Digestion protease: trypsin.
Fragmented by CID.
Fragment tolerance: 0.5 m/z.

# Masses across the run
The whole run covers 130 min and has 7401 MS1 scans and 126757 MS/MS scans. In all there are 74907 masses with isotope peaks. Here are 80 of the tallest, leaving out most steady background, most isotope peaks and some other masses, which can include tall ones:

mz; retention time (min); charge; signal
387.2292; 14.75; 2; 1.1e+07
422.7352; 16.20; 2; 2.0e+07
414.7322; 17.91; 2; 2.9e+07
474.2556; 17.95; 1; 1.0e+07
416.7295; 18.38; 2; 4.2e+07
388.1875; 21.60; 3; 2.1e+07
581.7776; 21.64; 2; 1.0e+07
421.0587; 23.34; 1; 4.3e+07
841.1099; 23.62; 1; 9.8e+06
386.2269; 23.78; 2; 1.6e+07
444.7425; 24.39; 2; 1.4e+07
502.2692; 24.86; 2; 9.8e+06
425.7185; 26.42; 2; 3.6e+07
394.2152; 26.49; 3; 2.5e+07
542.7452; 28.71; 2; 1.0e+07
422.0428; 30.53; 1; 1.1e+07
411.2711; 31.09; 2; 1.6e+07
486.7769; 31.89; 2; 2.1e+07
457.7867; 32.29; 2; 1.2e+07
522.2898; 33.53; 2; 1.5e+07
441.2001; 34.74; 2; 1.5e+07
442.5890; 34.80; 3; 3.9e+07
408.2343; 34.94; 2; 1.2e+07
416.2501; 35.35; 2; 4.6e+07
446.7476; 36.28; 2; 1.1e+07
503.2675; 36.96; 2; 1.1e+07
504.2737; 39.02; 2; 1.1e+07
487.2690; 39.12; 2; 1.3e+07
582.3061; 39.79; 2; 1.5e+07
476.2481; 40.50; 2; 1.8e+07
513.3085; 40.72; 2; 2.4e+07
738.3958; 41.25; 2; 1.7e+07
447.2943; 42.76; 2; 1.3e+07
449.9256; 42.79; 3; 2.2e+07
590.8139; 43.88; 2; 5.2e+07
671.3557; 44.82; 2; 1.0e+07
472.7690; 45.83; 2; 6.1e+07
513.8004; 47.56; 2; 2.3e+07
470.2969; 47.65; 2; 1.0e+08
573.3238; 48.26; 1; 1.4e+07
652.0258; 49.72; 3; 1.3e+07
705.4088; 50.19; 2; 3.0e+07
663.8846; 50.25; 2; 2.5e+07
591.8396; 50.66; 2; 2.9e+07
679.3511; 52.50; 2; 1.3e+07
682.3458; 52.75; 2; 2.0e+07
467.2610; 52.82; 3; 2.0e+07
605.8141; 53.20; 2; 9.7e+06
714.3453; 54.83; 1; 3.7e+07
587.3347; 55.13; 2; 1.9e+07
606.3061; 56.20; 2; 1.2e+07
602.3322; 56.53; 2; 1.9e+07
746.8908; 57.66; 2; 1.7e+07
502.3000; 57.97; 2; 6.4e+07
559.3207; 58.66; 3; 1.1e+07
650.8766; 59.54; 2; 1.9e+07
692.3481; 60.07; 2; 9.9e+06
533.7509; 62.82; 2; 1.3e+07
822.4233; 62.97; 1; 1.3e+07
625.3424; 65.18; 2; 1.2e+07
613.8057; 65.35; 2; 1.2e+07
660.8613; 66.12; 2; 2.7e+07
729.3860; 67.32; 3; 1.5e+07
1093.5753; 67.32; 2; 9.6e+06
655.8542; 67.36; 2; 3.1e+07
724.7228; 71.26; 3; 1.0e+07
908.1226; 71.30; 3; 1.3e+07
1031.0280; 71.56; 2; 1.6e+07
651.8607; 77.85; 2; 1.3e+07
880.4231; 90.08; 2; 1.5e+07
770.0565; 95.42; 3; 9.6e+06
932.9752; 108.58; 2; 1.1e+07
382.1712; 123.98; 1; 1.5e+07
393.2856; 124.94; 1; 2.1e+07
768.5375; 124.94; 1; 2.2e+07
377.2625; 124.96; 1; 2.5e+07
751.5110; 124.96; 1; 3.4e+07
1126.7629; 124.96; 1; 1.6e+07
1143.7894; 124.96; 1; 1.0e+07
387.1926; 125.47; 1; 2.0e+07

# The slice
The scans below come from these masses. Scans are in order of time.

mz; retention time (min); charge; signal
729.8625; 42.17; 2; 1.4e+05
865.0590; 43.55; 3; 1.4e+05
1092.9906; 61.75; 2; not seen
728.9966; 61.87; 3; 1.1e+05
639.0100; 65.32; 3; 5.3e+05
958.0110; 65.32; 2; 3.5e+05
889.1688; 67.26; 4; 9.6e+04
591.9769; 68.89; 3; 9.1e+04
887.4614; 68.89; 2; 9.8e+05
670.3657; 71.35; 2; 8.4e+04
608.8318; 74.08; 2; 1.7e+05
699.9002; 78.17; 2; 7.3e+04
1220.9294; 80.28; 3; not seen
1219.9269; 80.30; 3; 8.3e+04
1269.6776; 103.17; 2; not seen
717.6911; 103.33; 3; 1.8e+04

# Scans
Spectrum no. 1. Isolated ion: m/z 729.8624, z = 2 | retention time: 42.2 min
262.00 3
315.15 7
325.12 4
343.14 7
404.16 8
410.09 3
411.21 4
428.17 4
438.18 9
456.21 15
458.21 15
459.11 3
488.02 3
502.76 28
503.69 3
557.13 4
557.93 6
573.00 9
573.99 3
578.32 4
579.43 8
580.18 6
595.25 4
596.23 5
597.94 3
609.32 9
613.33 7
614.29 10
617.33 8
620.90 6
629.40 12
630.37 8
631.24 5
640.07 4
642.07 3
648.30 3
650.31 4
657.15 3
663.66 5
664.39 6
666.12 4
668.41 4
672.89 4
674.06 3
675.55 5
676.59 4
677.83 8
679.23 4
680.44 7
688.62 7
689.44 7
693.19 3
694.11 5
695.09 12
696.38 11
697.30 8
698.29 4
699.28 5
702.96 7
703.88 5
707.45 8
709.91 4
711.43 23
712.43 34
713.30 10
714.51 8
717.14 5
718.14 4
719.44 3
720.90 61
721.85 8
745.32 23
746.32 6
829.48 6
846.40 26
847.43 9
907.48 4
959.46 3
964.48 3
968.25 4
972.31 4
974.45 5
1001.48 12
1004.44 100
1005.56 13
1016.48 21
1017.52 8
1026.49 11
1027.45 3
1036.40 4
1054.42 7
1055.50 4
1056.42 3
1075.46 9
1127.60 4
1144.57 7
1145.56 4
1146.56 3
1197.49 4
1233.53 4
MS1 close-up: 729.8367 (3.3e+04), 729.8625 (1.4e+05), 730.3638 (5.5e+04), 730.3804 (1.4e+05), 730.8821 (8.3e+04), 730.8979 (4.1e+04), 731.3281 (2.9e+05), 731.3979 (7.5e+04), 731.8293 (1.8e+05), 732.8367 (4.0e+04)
Interpretation: NSLQGLTN[Deamidated]GDPVSR 80%; alternatively something unlisted 20%
Matched peaks: 315.15 b(3); 458.21 y(4); 459.11 y(4) isotope; 573.00 y(11)++; 595.25 b(6)-H2O; 596.23 b(6)-NH3; 613.33 b(6); 629.40 y(12)++; 696.38 b(7)-H2O; 720.90 parent-H2O++; 745.32 y(7); 746.32 y(7) isotope; 829.48 b(8); 846.40 y(8); 847.43 y(8) isotope; 959.46 y(9); 1001.48 b(10); 1016.48 y(10); 1017.52 y(10) isotope; 1144.57 y(11); 1145.56 y(11) isotope; 1197.49 b(12)

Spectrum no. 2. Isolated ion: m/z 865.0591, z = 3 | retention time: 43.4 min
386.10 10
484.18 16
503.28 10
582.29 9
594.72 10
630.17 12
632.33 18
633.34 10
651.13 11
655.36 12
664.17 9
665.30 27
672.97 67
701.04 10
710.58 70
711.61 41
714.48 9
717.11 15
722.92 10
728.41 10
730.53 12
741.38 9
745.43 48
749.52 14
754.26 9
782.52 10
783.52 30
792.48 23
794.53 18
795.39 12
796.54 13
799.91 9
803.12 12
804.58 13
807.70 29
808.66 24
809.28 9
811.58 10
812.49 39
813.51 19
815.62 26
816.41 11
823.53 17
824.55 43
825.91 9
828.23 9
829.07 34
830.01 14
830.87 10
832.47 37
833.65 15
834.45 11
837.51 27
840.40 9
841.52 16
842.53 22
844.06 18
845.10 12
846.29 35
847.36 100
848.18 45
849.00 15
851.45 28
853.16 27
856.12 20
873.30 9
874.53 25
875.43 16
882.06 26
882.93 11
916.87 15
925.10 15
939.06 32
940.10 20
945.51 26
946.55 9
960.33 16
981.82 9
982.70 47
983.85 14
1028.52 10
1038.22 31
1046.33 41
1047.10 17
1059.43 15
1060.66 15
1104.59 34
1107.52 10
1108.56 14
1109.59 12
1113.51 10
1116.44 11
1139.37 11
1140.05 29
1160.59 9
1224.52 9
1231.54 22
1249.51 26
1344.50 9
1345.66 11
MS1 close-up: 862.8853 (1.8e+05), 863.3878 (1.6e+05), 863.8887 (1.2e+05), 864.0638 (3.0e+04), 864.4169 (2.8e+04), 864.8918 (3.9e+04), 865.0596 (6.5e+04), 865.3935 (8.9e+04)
Interpretation: EGEADQSNFRDPSTNAELEVQEK 99%
Matched peaks: 484.18 b(5)-H2O; 503.28 y(4); 630.17 b(6); 632.33 y(5); 672.97 y(12)++; 730.53 y(13)++; 745.43 y(6); 824.55 b(15)++; 874.53 y(7); 875.43 y(7) isotope; 882.06 y(15)++; 925.10 b(17)++; 939.06 y(16)++; 945.51 y(8); 946.55 y(8) isotope; 960.33 b(9)-H2O; 982.70 y(17)++; 1046.33 b(19)++ or y(18)++; 1059.43 y(9); 1116.44 b(10)-H2O; 1160.59 y(10); 1249.51 b(11)

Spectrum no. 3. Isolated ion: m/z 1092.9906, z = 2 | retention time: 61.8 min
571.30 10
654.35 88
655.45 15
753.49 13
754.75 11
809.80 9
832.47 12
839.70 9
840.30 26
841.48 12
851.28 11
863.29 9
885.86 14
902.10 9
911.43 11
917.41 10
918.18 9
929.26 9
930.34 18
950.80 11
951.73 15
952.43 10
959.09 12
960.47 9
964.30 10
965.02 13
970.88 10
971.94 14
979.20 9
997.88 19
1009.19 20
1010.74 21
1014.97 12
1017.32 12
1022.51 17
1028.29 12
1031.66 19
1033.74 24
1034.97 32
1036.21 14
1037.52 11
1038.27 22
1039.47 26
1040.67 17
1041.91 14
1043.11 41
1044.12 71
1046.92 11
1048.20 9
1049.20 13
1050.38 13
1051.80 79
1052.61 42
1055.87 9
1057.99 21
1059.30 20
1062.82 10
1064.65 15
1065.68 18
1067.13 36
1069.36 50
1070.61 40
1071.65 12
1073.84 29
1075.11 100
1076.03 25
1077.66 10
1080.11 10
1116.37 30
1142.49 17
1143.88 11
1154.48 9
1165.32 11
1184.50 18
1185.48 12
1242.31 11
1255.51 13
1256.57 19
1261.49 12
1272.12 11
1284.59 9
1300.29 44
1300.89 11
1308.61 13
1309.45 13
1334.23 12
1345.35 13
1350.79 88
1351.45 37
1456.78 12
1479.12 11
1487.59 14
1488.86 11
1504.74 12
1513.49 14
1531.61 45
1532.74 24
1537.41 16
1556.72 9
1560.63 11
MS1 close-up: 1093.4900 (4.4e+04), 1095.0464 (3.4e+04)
Interpretation: VPEEGWTMADGTAWPGNNPR 90%
Matched peaks: 654.35 y(6); 655.45 y(6) isotope; 840.30 y(7); 841.48 y(7) isotope; 911.43 y(8); 930.34 b(8); 1069.36 y(10); 1116.37 b(10); 1184.50 y(11); 1185.48 y(11) isotope; 1255.51 y(12); 1487.59 y(14); 1531.61 b(14); 1532.74 b(14) isotope

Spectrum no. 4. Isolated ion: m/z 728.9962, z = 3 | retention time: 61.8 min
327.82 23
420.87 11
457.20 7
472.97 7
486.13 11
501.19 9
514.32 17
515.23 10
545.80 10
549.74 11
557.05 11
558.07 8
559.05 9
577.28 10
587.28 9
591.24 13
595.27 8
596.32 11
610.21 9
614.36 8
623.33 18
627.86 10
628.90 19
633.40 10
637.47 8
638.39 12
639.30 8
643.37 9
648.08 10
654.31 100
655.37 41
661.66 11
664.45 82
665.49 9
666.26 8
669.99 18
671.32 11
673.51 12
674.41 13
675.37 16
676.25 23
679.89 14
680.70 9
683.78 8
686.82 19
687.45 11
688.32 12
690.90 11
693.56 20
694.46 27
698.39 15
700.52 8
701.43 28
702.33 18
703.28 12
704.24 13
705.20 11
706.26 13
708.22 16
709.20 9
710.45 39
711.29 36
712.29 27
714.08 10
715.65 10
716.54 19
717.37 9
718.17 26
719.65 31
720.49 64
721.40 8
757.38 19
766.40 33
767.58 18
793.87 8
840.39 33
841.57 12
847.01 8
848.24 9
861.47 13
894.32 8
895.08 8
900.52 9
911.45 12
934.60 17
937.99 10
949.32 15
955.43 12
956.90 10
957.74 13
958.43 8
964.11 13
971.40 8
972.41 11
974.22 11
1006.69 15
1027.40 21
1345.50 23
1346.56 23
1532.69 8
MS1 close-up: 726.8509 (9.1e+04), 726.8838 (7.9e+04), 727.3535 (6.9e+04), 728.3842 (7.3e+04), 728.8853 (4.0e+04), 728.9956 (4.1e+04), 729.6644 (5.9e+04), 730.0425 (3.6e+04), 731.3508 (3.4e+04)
The same neutral mass as scan 3, in a different charge state and at about the same time. Recurring here: that scan's y(6), y(7) and y(8).
Interpretation: VPEEGWTMADGTAWPGNNPR 90%
Matched peaks: 327.82 y(6)++; 420.87 y(7)++; 559.05 b(10)++; 587.28 b(11)++; 654.31 y(6); 655.37 y(6) isotope; 664.45 b(13)-H2O++; 673.51 b(13)++; 698.39 b(6); 766.40 b(14)++; 840.39 y(7); 841.57 y(7) isotope; 894.32 y(8)-NH3; 900.52 b(17)++; 911.45 y(8); 957.74 b(18)++; 1345.50 b(13); 1346.56 b(13) isotope

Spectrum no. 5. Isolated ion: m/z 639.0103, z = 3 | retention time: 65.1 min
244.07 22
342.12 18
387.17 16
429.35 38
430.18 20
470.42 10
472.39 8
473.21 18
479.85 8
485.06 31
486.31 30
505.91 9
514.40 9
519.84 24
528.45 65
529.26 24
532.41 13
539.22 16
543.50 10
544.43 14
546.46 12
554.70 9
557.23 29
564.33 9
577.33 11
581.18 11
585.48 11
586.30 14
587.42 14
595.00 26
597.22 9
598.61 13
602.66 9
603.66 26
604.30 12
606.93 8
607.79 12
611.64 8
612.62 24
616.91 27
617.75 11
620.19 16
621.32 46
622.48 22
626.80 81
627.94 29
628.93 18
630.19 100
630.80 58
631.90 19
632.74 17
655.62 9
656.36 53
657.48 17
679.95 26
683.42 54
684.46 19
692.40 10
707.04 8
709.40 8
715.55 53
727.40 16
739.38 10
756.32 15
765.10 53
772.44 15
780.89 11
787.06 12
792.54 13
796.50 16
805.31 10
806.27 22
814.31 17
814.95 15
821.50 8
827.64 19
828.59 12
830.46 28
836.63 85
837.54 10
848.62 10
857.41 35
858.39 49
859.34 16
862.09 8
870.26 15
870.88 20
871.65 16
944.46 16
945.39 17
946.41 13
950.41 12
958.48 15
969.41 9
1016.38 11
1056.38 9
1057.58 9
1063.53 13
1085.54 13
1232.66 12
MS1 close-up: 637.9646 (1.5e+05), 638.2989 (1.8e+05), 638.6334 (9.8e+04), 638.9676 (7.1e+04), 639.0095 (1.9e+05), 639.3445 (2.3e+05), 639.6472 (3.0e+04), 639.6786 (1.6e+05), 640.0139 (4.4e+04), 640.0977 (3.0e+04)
Interpretation: SSLVVAVATEQFPENVPK 99%
Matched peaks: 387.17 b(4); 486.31 b(5); 543.50 b(11)++; 544.43 y(9)++; 586.30 y(5); 595.00 y(10)++; 616.91 b(12)++; 630.19 y(11)++; 656.36 b(7); 657.48 b(7) isotope; 679.95 y(12)++; 683.42 y(6); 684.46 y(6) isotope; 709.40 b(8)-H2O; 715.55 y(13)++; 727.40 b(8); 765.10 y(14)++; 787.06 b(15)++; 830.46 y(7); 836.63 b(16)++; 958.48 y(8); 1085.54 b(11); 1232.66 b(12)

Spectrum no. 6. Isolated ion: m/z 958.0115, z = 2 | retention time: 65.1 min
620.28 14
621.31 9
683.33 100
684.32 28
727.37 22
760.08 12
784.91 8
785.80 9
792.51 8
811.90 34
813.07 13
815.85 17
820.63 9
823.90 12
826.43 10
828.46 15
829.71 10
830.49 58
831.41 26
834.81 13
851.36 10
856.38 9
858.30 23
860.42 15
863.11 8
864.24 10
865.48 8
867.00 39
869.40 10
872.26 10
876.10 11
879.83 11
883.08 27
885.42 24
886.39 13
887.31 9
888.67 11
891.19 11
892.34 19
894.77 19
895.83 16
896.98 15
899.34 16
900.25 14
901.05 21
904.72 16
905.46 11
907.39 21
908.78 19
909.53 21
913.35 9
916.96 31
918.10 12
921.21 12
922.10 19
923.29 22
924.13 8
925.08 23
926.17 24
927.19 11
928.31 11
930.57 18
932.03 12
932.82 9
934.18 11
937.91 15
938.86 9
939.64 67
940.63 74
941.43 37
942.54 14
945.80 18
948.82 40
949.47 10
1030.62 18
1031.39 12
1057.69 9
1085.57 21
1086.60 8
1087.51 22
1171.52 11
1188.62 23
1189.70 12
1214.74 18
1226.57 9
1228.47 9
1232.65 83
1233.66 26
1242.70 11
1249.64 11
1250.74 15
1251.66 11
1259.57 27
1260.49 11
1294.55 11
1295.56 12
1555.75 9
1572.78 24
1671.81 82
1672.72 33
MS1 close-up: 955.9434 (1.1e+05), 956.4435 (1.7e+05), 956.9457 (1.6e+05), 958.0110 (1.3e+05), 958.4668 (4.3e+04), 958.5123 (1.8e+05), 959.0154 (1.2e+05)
Same neutral mass as scan 5, in a different charge state and at about the same time. Shared peaks include that scan's b(8), b(11), b(12), y(6) and y(7).
Interpretation: SSLVVAVATEQFPENVPK 90%
Matched peaks: 683.33 y(6); 684.32 y(6) isotope; 727.37 b(8); 828.46 b(9); 830.49 y(7); 831.41 y(7) isotope; 948.82 parent-H2O++; 1085.57 b(11); 1086.60 b(11) isotope; 1087.51 y(9); 1171.52 y(10)-NH3; 1188.62 y(10); 1189.70 y(10) isotope; 1232.65 b(12); 1233.66 b(12) isotope; 1259.57 y(11); 1260.49 y(11) isotope; 1555.75 b(15)-NH3; 1572.78 b(15); 1671.81 b(16); 1672.72 b(16) isotope

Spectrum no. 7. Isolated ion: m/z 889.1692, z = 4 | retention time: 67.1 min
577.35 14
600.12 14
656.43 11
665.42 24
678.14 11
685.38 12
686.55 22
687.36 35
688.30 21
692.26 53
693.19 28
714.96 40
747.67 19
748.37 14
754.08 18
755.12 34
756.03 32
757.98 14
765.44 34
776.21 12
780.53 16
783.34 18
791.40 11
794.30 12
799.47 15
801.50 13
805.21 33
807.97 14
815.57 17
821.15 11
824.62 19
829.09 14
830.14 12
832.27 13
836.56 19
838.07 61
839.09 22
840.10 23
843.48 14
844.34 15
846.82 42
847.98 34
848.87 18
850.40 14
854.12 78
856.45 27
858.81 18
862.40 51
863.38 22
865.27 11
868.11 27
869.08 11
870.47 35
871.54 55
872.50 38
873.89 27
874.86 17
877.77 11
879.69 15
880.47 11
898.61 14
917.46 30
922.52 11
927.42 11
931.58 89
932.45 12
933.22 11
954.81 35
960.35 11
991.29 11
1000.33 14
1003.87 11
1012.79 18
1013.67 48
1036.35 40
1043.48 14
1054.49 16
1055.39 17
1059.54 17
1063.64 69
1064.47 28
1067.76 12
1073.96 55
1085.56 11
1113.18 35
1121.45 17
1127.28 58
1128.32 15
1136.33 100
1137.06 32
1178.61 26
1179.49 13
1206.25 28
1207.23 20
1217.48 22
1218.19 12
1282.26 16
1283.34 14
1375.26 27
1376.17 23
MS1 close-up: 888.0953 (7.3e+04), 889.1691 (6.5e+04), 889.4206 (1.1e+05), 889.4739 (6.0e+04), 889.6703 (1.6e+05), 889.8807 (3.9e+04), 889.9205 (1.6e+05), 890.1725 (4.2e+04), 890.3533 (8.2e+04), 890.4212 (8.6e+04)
Interpretation: AAEANKDNLSALMVTYPSTHGVYEEGIDEIC[Carbamidomethyl]R 99%
Matched peaks: 577.35 y(4); 665.42 b(13)++; 692.26 y(5); 693.19 y(5) isotope; 714.96 b(14)++; 765.44 b(15)++; 805.21 y(6); 846.82 b(16)++; 862.40 y(7); 863.38 y(7) isotope; 927.42 b(9); 931.58 y(16)++; 954.81 b(27)+++; 991.29 y(8); 1036.35 b(29)+++; 1063.64 y(18)++; 1073.96 b(30)+++; 1085.56 b(11); 1113.18 y(19)++; 1127.28 b(31)+++ or b(22)-H2O++; 1136.33 b(22)++; 1178.61 y(20)++; 1217.48 b(23)++; 1282.26 b(24)++; 1375.26 b(26)++

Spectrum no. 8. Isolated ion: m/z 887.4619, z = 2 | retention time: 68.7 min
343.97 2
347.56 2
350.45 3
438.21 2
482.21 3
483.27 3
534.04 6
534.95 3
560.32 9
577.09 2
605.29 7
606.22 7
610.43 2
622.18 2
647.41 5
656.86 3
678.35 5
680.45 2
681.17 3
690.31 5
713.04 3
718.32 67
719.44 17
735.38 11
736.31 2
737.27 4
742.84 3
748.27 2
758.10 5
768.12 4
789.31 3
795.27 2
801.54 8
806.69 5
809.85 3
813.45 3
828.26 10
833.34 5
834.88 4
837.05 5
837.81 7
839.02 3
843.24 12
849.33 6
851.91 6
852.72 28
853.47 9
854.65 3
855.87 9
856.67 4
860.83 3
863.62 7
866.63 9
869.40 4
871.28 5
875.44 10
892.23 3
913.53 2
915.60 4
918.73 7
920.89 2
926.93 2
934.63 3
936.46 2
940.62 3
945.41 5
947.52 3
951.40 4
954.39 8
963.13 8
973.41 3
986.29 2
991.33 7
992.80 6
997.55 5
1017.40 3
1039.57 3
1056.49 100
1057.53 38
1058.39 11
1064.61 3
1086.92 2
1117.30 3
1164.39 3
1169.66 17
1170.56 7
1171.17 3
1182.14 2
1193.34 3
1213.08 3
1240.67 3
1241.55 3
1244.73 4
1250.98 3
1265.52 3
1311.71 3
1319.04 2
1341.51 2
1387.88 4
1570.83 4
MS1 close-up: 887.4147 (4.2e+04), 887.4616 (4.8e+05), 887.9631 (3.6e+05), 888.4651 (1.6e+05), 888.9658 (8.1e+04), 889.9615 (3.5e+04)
Interpretation: YWIAALPVADDNVAAGK 99%
Matched peaks: 605.29 b(5); 690.31 a(6); 718.32 b(6); 719.44 b(6) isotope; 789.31 y(8); 843.24 y(9)-NH3; 1039.57 y(11)-NH3; 1056.49 y(11); 1057.53 y(11) isotope; 1169.66 y(12); 1170.56 y(12) isotope; 1240.67 y(13); 1241.55 y(13) isotope; 1570.83 b(15)

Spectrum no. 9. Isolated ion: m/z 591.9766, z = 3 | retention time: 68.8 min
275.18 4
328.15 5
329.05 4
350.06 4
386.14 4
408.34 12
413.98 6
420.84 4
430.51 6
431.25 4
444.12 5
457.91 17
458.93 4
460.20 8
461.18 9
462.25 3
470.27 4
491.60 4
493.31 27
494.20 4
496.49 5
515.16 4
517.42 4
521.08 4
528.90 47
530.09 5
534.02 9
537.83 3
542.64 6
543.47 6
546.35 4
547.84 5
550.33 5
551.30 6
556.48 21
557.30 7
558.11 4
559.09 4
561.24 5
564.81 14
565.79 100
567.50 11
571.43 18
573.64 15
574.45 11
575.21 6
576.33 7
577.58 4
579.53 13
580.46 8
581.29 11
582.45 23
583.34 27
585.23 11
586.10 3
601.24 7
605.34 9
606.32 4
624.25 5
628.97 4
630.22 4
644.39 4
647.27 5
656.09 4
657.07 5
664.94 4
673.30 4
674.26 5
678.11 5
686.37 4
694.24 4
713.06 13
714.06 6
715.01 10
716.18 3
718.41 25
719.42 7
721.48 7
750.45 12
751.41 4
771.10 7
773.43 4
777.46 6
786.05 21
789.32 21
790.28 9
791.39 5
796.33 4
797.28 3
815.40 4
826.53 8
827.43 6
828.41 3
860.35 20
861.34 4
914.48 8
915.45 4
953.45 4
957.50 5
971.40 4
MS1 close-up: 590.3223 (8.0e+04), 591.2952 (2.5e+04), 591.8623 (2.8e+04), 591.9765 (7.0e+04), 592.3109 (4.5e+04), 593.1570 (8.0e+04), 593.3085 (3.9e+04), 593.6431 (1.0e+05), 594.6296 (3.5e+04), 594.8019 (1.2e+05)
The same neutral mass as scan 8, at another charge and at about the same time. Recurring here: that scan's b(5), b(6) and y(8).
Interpretation: YWIAALPVADDNVAAGK 99%
Matched peaks: 275.18 y(3); 350.06 b(2); 457.91 b(8)++; 493.31 b(9)++; 528.90 y(11)++; 585.23 y(12)++; 605.34 b(5); 606.32 b(5) isotope; 674.26 y(7); 713.06 y(15)++; 715.01 b(13)++; 718.41 b(6); 719.42 b(6) isotope; 750.45 b(14)++; 786.05 b(15)++; 789.32 y(8); 790.28 y(8) isotope; 815.40 b(7); 860.35 y(9); 861.34 y(9) isotope; 914.48 b(8); 915.45 b(8) isotope

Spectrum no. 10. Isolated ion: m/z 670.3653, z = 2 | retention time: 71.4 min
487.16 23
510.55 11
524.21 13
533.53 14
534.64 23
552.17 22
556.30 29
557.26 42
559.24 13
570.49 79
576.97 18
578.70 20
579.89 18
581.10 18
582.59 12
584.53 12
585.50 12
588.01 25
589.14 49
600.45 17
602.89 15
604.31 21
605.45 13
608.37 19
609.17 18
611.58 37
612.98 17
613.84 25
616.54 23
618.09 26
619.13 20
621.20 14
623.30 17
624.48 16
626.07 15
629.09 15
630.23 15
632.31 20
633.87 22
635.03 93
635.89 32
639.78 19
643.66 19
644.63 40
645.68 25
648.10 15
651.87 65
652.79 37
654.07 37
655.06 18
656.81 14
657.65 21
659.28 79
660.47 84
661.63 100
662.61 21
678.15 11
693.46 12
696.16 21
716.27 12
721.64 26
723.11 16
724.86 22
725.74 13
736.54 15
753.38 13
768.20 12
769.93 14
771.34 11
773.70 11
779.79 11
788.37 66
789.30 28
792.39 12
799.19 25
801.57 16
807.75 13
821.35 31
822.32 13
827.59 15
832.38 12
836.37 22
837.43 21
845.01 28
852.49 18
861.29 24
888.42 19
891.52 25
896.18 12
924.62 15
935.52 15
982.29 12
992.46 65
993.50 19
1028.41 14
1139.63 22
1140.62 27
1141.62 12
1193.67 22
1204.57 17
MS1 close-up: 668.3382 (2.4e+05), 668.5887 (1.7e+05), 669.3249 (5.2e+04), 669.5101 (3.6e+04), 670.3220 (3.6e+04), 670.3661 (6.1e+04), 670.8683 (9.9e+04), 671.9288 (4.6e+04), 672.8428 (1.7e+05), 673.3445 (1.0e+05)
Interpretation: ISFGFEATNLLK 99%
Matched peaks: 487.16 y(4); 524.21 a(5); 552.17 b(5); 570.49 y(10)++; 659.28 y(6); 661.63 parent-H2O++; 788.37 y(7); 789.30 y(7) isotope; 935.52 y(8); 992.46 y(9); 993.50 y(9) isotope; 1139.63 y(10); 1193.67 b(11)

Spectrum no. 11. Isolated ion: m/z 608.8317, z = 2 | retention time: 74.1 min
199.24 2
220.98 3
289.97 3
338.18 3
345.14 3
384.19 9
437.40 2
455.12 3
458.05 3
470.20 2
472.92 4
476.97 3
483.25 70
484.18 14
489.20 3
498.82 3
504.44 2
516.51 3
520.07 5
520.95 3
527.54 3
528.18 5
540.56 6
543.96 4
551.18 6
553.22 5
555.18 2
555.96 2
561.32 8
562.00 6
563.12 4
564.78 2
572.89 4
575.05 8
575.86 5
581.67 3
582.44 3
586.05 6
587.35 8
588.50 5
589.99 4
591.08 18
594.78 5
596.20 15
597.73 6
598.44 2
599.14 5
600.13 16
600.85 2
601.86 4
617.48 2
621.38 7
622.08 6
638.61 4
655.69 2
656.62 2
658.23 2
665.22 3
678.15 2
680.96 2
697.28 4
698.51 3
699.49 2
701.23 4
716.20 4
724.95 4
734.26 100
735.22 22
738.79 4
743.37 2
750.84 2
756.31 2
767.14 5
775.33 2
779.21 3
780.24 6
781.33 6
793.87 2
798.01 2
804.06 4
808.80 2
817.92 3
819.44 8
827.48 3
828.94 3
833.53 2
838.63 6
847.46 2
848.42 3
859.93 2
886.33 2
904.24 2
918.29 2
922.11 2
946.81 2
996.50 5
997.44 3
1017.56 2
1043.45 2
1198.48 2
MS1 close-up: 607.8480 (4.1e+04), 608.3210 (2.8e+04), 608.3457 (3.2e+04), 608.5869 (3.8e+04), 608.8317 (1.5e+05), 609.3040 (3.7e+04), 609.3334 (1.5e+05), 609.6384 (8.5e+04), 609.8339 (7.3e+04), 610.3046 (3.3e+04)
Interpretation: AVAAAVLPFGVDS 90%
Matched peaks: 220.98 y(2); 384.19 b(5); 483.25 b(6); 484.18 b(6) isotope; 596.20 b(7); 734.26 y(7); 735.22 y(7) isotope; 996.50 b(11); 997.44 b(11) isotope

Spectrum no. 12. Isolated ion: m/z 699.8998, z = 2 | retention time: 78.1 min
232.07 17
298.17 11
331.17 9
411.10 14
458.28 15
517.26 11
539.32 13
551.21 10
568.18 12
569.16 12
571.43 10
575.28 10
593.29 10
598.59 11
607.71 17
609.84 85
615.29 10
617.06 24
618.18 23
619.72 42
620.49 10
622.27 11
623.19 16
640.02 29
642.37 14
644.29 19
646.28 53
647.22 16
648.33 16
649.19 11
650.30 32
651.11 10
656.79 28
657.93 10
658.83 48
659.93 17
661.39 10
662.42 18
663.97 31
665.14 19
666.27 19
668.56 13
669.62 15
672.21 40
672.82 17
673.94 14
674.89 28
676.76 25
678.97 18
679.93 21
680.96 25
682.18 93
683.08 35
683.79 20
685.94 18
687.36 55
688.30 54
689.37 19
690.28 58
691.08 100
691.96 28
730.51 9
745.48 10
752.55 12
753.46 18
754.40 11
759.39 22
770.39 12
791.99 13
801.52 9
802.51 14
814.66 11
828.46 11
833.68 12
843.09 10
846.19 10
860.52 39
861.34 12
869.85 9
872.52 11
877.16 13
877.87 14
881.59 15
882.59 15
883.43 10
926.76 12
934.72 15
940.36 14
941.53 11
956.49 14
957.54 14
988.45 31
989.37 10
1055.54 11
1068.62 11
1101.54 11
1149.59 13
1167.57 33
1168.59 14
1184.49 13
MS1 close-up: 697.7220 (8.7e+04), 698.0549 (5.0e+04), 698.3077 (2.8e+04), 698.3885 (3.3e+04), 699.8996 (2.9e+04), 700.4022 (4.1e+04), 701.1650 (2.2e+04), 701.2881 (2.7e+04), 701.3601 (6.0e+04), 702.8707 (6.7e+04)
Interpretation: ALLLQTLEDAVGR 99%
Matched peaks: 232.07 y(2); 298.17 b(3); 331.17 y(3); 517.26 y(5); 539.32 b(5); 646.28 y(6); 647.22 y(6) isotope; 691.08 parent-H2O++; 753.46 b(7); 754.40 b(7) isotope; 759.39 y(7); 860.52 y(8); 861.34 y(8) isotope; 882.59 b(8); 883.43 b(8) isotope; 988.45 y(9); 989.37 y(9) isotope; 1068.62 b(10); 1101.54 y(10); 1149.59 b(11)-H2O; 1167.57 b(11); 1168.59 b(11) isotope

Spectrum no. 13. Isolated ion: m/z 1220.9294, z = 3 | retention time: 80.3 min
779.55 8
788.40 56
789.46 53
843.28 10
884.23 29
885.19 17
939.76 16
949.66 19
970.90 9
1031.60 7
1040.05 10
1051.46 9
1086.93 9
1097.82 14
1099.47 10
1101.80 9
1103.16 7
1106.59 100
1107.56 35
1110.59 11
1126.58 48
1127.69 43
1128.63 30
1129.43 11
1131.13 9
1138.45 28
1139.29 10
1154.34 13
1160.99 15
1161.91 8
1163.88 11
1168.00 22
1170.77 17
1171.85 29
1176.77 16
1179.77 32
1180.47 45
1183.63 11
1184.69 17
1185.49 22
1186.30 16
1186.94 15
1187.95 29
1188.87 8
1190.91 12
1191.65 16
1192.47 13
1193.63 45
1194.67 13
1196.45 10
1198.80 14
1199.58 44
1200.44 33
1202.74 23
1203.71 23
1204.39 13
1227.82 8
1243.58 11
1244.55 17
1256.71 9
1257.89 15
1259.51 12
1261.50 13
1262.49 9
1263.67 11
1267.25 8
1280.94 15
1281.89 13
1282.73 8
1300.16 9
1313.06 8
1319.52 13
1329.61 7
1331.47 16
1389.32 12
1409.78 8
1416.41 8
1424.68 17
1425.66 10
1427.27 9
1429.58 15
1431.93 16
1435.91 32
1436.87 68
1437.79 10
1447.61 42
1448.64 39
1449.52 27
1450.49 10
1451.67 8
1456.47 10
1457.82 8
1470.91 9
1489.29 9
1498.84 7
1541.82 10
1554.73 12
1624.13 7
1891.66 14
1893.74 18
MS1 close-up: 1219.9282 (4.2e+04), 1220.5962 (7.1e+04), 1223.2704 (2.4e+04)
Interpretation: TLIYSSTC[Carbamidomethyl]ATYGEPDTMPIVETTPQIPIN[Deamidated]PYGK selected as M+2 70%; alternatively TLIYSSTC[Carbamidomethyl]ATYGEPDTMPIVETTPQIPINPYGK selected as M+3 10%; alternatively TLIYSSTC[Carbamidomethyl]ATYGEPDTMPIVETTPQ[Deamidated]IPINPYGK selected as M+2 10%
The extra dalton could be deamidation or an isotope peak.
Matched peaks for the first candidate: 779.55 y(14)++; 1051.46 b(19)++; 1106.59 y(20)++; 1110.59 y(10)-NH3; 1199.58 y(22)++; 1243.58 b(11)-H2O; 1261.50 b(11); 1262.49 b(11) isotope; 1329.61 y(12); 1429.58 b(13)-H2O; 1435.91 b(26)++; 1447.61 b(13) or y(26)++

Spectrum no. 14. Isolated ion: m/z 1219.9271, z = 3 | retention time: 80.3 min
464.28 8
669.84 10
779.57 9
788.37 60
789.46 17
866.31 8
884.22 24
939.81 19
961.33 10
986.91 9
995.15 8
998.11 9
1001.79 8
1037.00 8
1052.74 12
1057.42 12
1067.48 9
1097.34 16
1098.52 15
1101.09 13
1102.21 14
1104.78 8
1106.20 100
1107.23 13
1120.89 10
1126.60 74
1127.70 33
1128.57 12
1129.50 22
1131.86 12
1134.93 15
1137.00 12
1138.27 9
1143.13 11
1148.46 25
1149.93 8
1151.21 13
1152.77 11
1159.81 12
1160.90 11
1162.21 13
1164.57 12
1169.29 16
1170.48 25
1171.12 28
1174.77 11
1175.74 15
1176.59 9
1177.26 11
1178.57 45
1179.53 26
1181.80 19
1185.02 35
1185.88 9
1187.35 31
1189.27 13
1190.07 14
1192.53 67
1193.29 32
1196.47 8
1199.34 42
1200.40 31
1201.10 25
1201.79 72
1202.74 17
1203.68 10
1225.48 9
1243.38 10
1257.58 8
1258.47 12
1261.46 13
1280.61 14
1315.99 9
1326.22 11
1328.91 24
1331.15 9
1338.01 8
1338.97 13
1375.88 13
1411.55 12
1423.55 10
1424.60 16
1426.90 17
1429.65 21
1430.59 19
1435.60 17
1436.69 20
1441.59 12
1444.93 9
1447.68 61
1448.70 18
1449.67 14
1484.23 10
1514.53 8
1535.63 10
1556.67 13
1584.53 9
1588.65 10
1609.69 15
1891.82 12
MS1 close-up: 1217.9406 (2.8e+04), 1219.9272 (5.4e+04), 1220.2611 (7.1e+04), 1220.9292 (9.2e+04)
Interpretation: TLIYSSTC[Carbamidomethyl]ATYGEPDTMPIVETTPQIPINPYGK 90%
Matched peaks: 464.28 y(4); 788.37 y(7); 789.46 y(7) isotope; 884.22 y(16)++; 995.15 b(18)++; 1057.42 y(19)++; 1101.09 b(20)++; 1106.20 y(20)++; 1126.60 y(10); 1127.70 y(10) isotope; 1170.48 y(21)++; 1199.34 y(22)++; 1257.58 b(23)-H2O++; 1261.46 b(11); 1280.61 y(23)++; 1328.91 y(12); 1331.15 y(24)++; 1426.90 b(26)-H2O++; 1429.65 b(13)-H2O; 1430.59 b(13)-H2O isotope; 1435.60 b(26)++; 1447.68 b(13); 1448.70 b(13) isotope; 1484.23 b(27)++; 1556.67 y(14); 1584.53 y(29)++; 1891.82 b(17)

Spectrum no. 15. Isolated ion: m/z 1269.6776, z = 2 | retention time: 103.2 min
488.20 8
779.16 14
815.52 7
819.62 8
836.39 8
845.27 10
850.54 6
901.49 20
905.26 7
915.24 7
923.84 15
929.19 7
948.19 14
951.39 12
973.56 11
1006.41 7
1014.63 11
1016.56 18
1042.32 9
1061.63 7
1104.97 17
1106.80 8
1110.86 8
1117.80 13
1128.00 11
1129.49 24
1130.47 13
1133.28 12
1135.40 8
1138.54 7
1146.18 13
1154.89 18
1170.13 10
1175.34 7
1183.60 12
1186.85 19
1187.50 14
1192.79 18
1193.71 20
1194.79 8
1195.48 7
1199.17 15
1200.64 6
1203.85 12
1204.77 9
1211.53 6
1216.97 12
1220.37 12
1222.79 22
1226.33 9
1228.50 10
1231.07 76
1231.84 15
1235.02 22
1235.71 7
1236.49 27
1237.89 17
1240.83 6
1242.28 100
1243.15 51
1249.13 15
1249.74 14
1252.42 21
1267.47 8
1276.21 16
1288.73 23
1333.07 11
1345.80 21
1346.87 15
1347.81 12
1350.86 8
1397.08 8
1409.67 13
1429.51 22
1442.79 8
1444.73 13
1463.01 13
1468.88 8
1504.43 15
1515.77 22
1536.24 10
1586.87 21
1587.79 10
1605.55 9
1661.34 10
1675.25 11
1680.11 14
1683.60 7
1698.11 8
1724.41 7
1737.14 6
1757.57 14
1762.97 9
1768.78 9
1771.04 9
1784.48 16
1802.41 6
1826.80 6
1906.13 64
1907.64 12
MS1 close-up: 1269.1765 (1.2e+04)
Interpretation: NVEDPLVLAAAVSELDGGEVASLLR selected as M+1 90%
Matched peaks: 488.20 y(4); 901.49 y(9); 951.39 b(9); 1016.56 y(10); 1129.49 y(11); 1130.47 y(11) isotope; 1192.79 b(12); 1240.83 y(12)-H2O; 1345.80 y(13); 1346.87 y(13) isotope; 1444.73 y(14); 1515.77 y(15); 1586.87 y(16); 1587.79 y(16) isotope; 1771.04 y(18)

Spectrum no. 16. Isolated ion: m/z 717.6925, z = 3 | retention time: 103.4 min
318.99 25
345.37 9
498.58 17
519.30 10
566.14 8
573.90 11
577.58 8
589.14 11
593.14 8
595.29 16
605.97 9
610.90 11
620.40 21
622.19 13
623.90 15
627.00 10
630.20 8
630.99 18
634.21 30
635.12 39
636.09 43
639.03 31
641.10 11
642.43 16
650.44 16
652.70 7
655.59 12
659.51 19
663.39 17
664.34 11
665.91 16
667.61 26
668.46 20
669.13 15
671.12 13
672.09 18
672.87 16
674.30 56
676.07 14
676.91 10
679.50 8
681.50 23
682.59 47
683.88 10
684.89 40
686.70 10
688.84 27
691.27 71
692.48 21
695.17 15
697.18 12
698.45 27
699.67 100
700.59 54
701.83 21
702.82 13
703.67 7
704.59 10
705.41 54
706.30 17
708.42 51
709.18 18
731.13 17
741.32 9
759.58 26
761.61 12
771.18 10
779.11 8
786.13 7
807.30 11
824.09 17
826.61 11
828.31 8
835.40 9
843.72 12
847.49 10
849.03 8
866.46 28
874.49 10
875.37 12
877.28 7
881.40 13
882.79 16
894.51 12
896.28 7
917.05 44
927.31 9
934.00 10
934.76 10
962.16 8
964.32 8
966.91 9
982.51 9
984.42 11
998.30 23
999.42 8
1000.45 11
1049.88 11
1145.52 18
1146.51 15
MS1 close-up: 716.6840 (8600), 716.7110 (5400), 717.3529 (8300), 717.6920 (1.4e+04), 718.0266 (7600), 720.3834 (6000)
Interpretation: LSVVQDVADAFMALGDVTN[Deamidated]GK 80%; alternatively something unlisted 20%
Matched peaks: 318.99 y(3); 519.30 y(5); 634.21 y(6); 639.03 b(12)++; 674.30 b(13)++; 691.27 y(7); 741.32 b(7); 759.58 b(15)++; 866.46 b(17)++; 875.37 y(9); 877.28 y(17)++; 917.05 b(18)++; 927.31 b(9); 998.30 b(10); 999.42 b(10) isotope; 1145.52 b(11); 1146.51 b(11) isotope

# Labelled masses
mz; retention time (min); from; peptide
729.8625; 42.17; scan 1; NSLQGLTN[Deamidated]GDPVSR (uncertain)
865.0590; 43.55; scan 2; EGEADQSNFRDPSTNAELEVQEK
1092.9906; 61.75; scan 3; VPEEGWTMADGTAWPGNNPR
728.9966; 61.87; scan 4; VPEEGWTMADGTAWPGNNPR
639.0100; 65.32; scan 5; SSLVVAVATEQFPENVPK
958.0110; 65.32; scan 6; SSLVVAVATEQFPENVPK
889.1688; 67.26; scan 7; AAEANKDNLSALMVTYPSTHGVYEEGIDEIC[Carbamidomethyl]R
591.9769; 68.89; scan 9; YWIAALPVADDNVAAGK
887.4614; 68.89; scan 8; YWIAALPVADDNVAAGK
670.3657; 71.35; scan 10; ISFGFEATNLLK
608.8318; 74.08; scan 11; AVAAAVLPFGVDS
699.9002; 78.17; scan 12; ALLLQTLEDAVGR
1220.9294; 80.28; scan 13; TLIYSSTC[Carbamidomethyl]ATYGEPDTMPIVETTPQIPIN[Deamidated]PYGK selected as M+2 (uncertain)
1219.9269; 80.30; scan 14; TLIYSSTC[Carbamidomethyl]ATYGEPDTMPIVETTPQIPINPYGK
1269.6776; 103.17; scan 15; NVEDPLVLAAAVSELDGGEVASLLR selected as M+1
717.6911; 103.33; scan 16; LSVVQDVADAFMALGDVTN[Deamidated]GK (uncertain)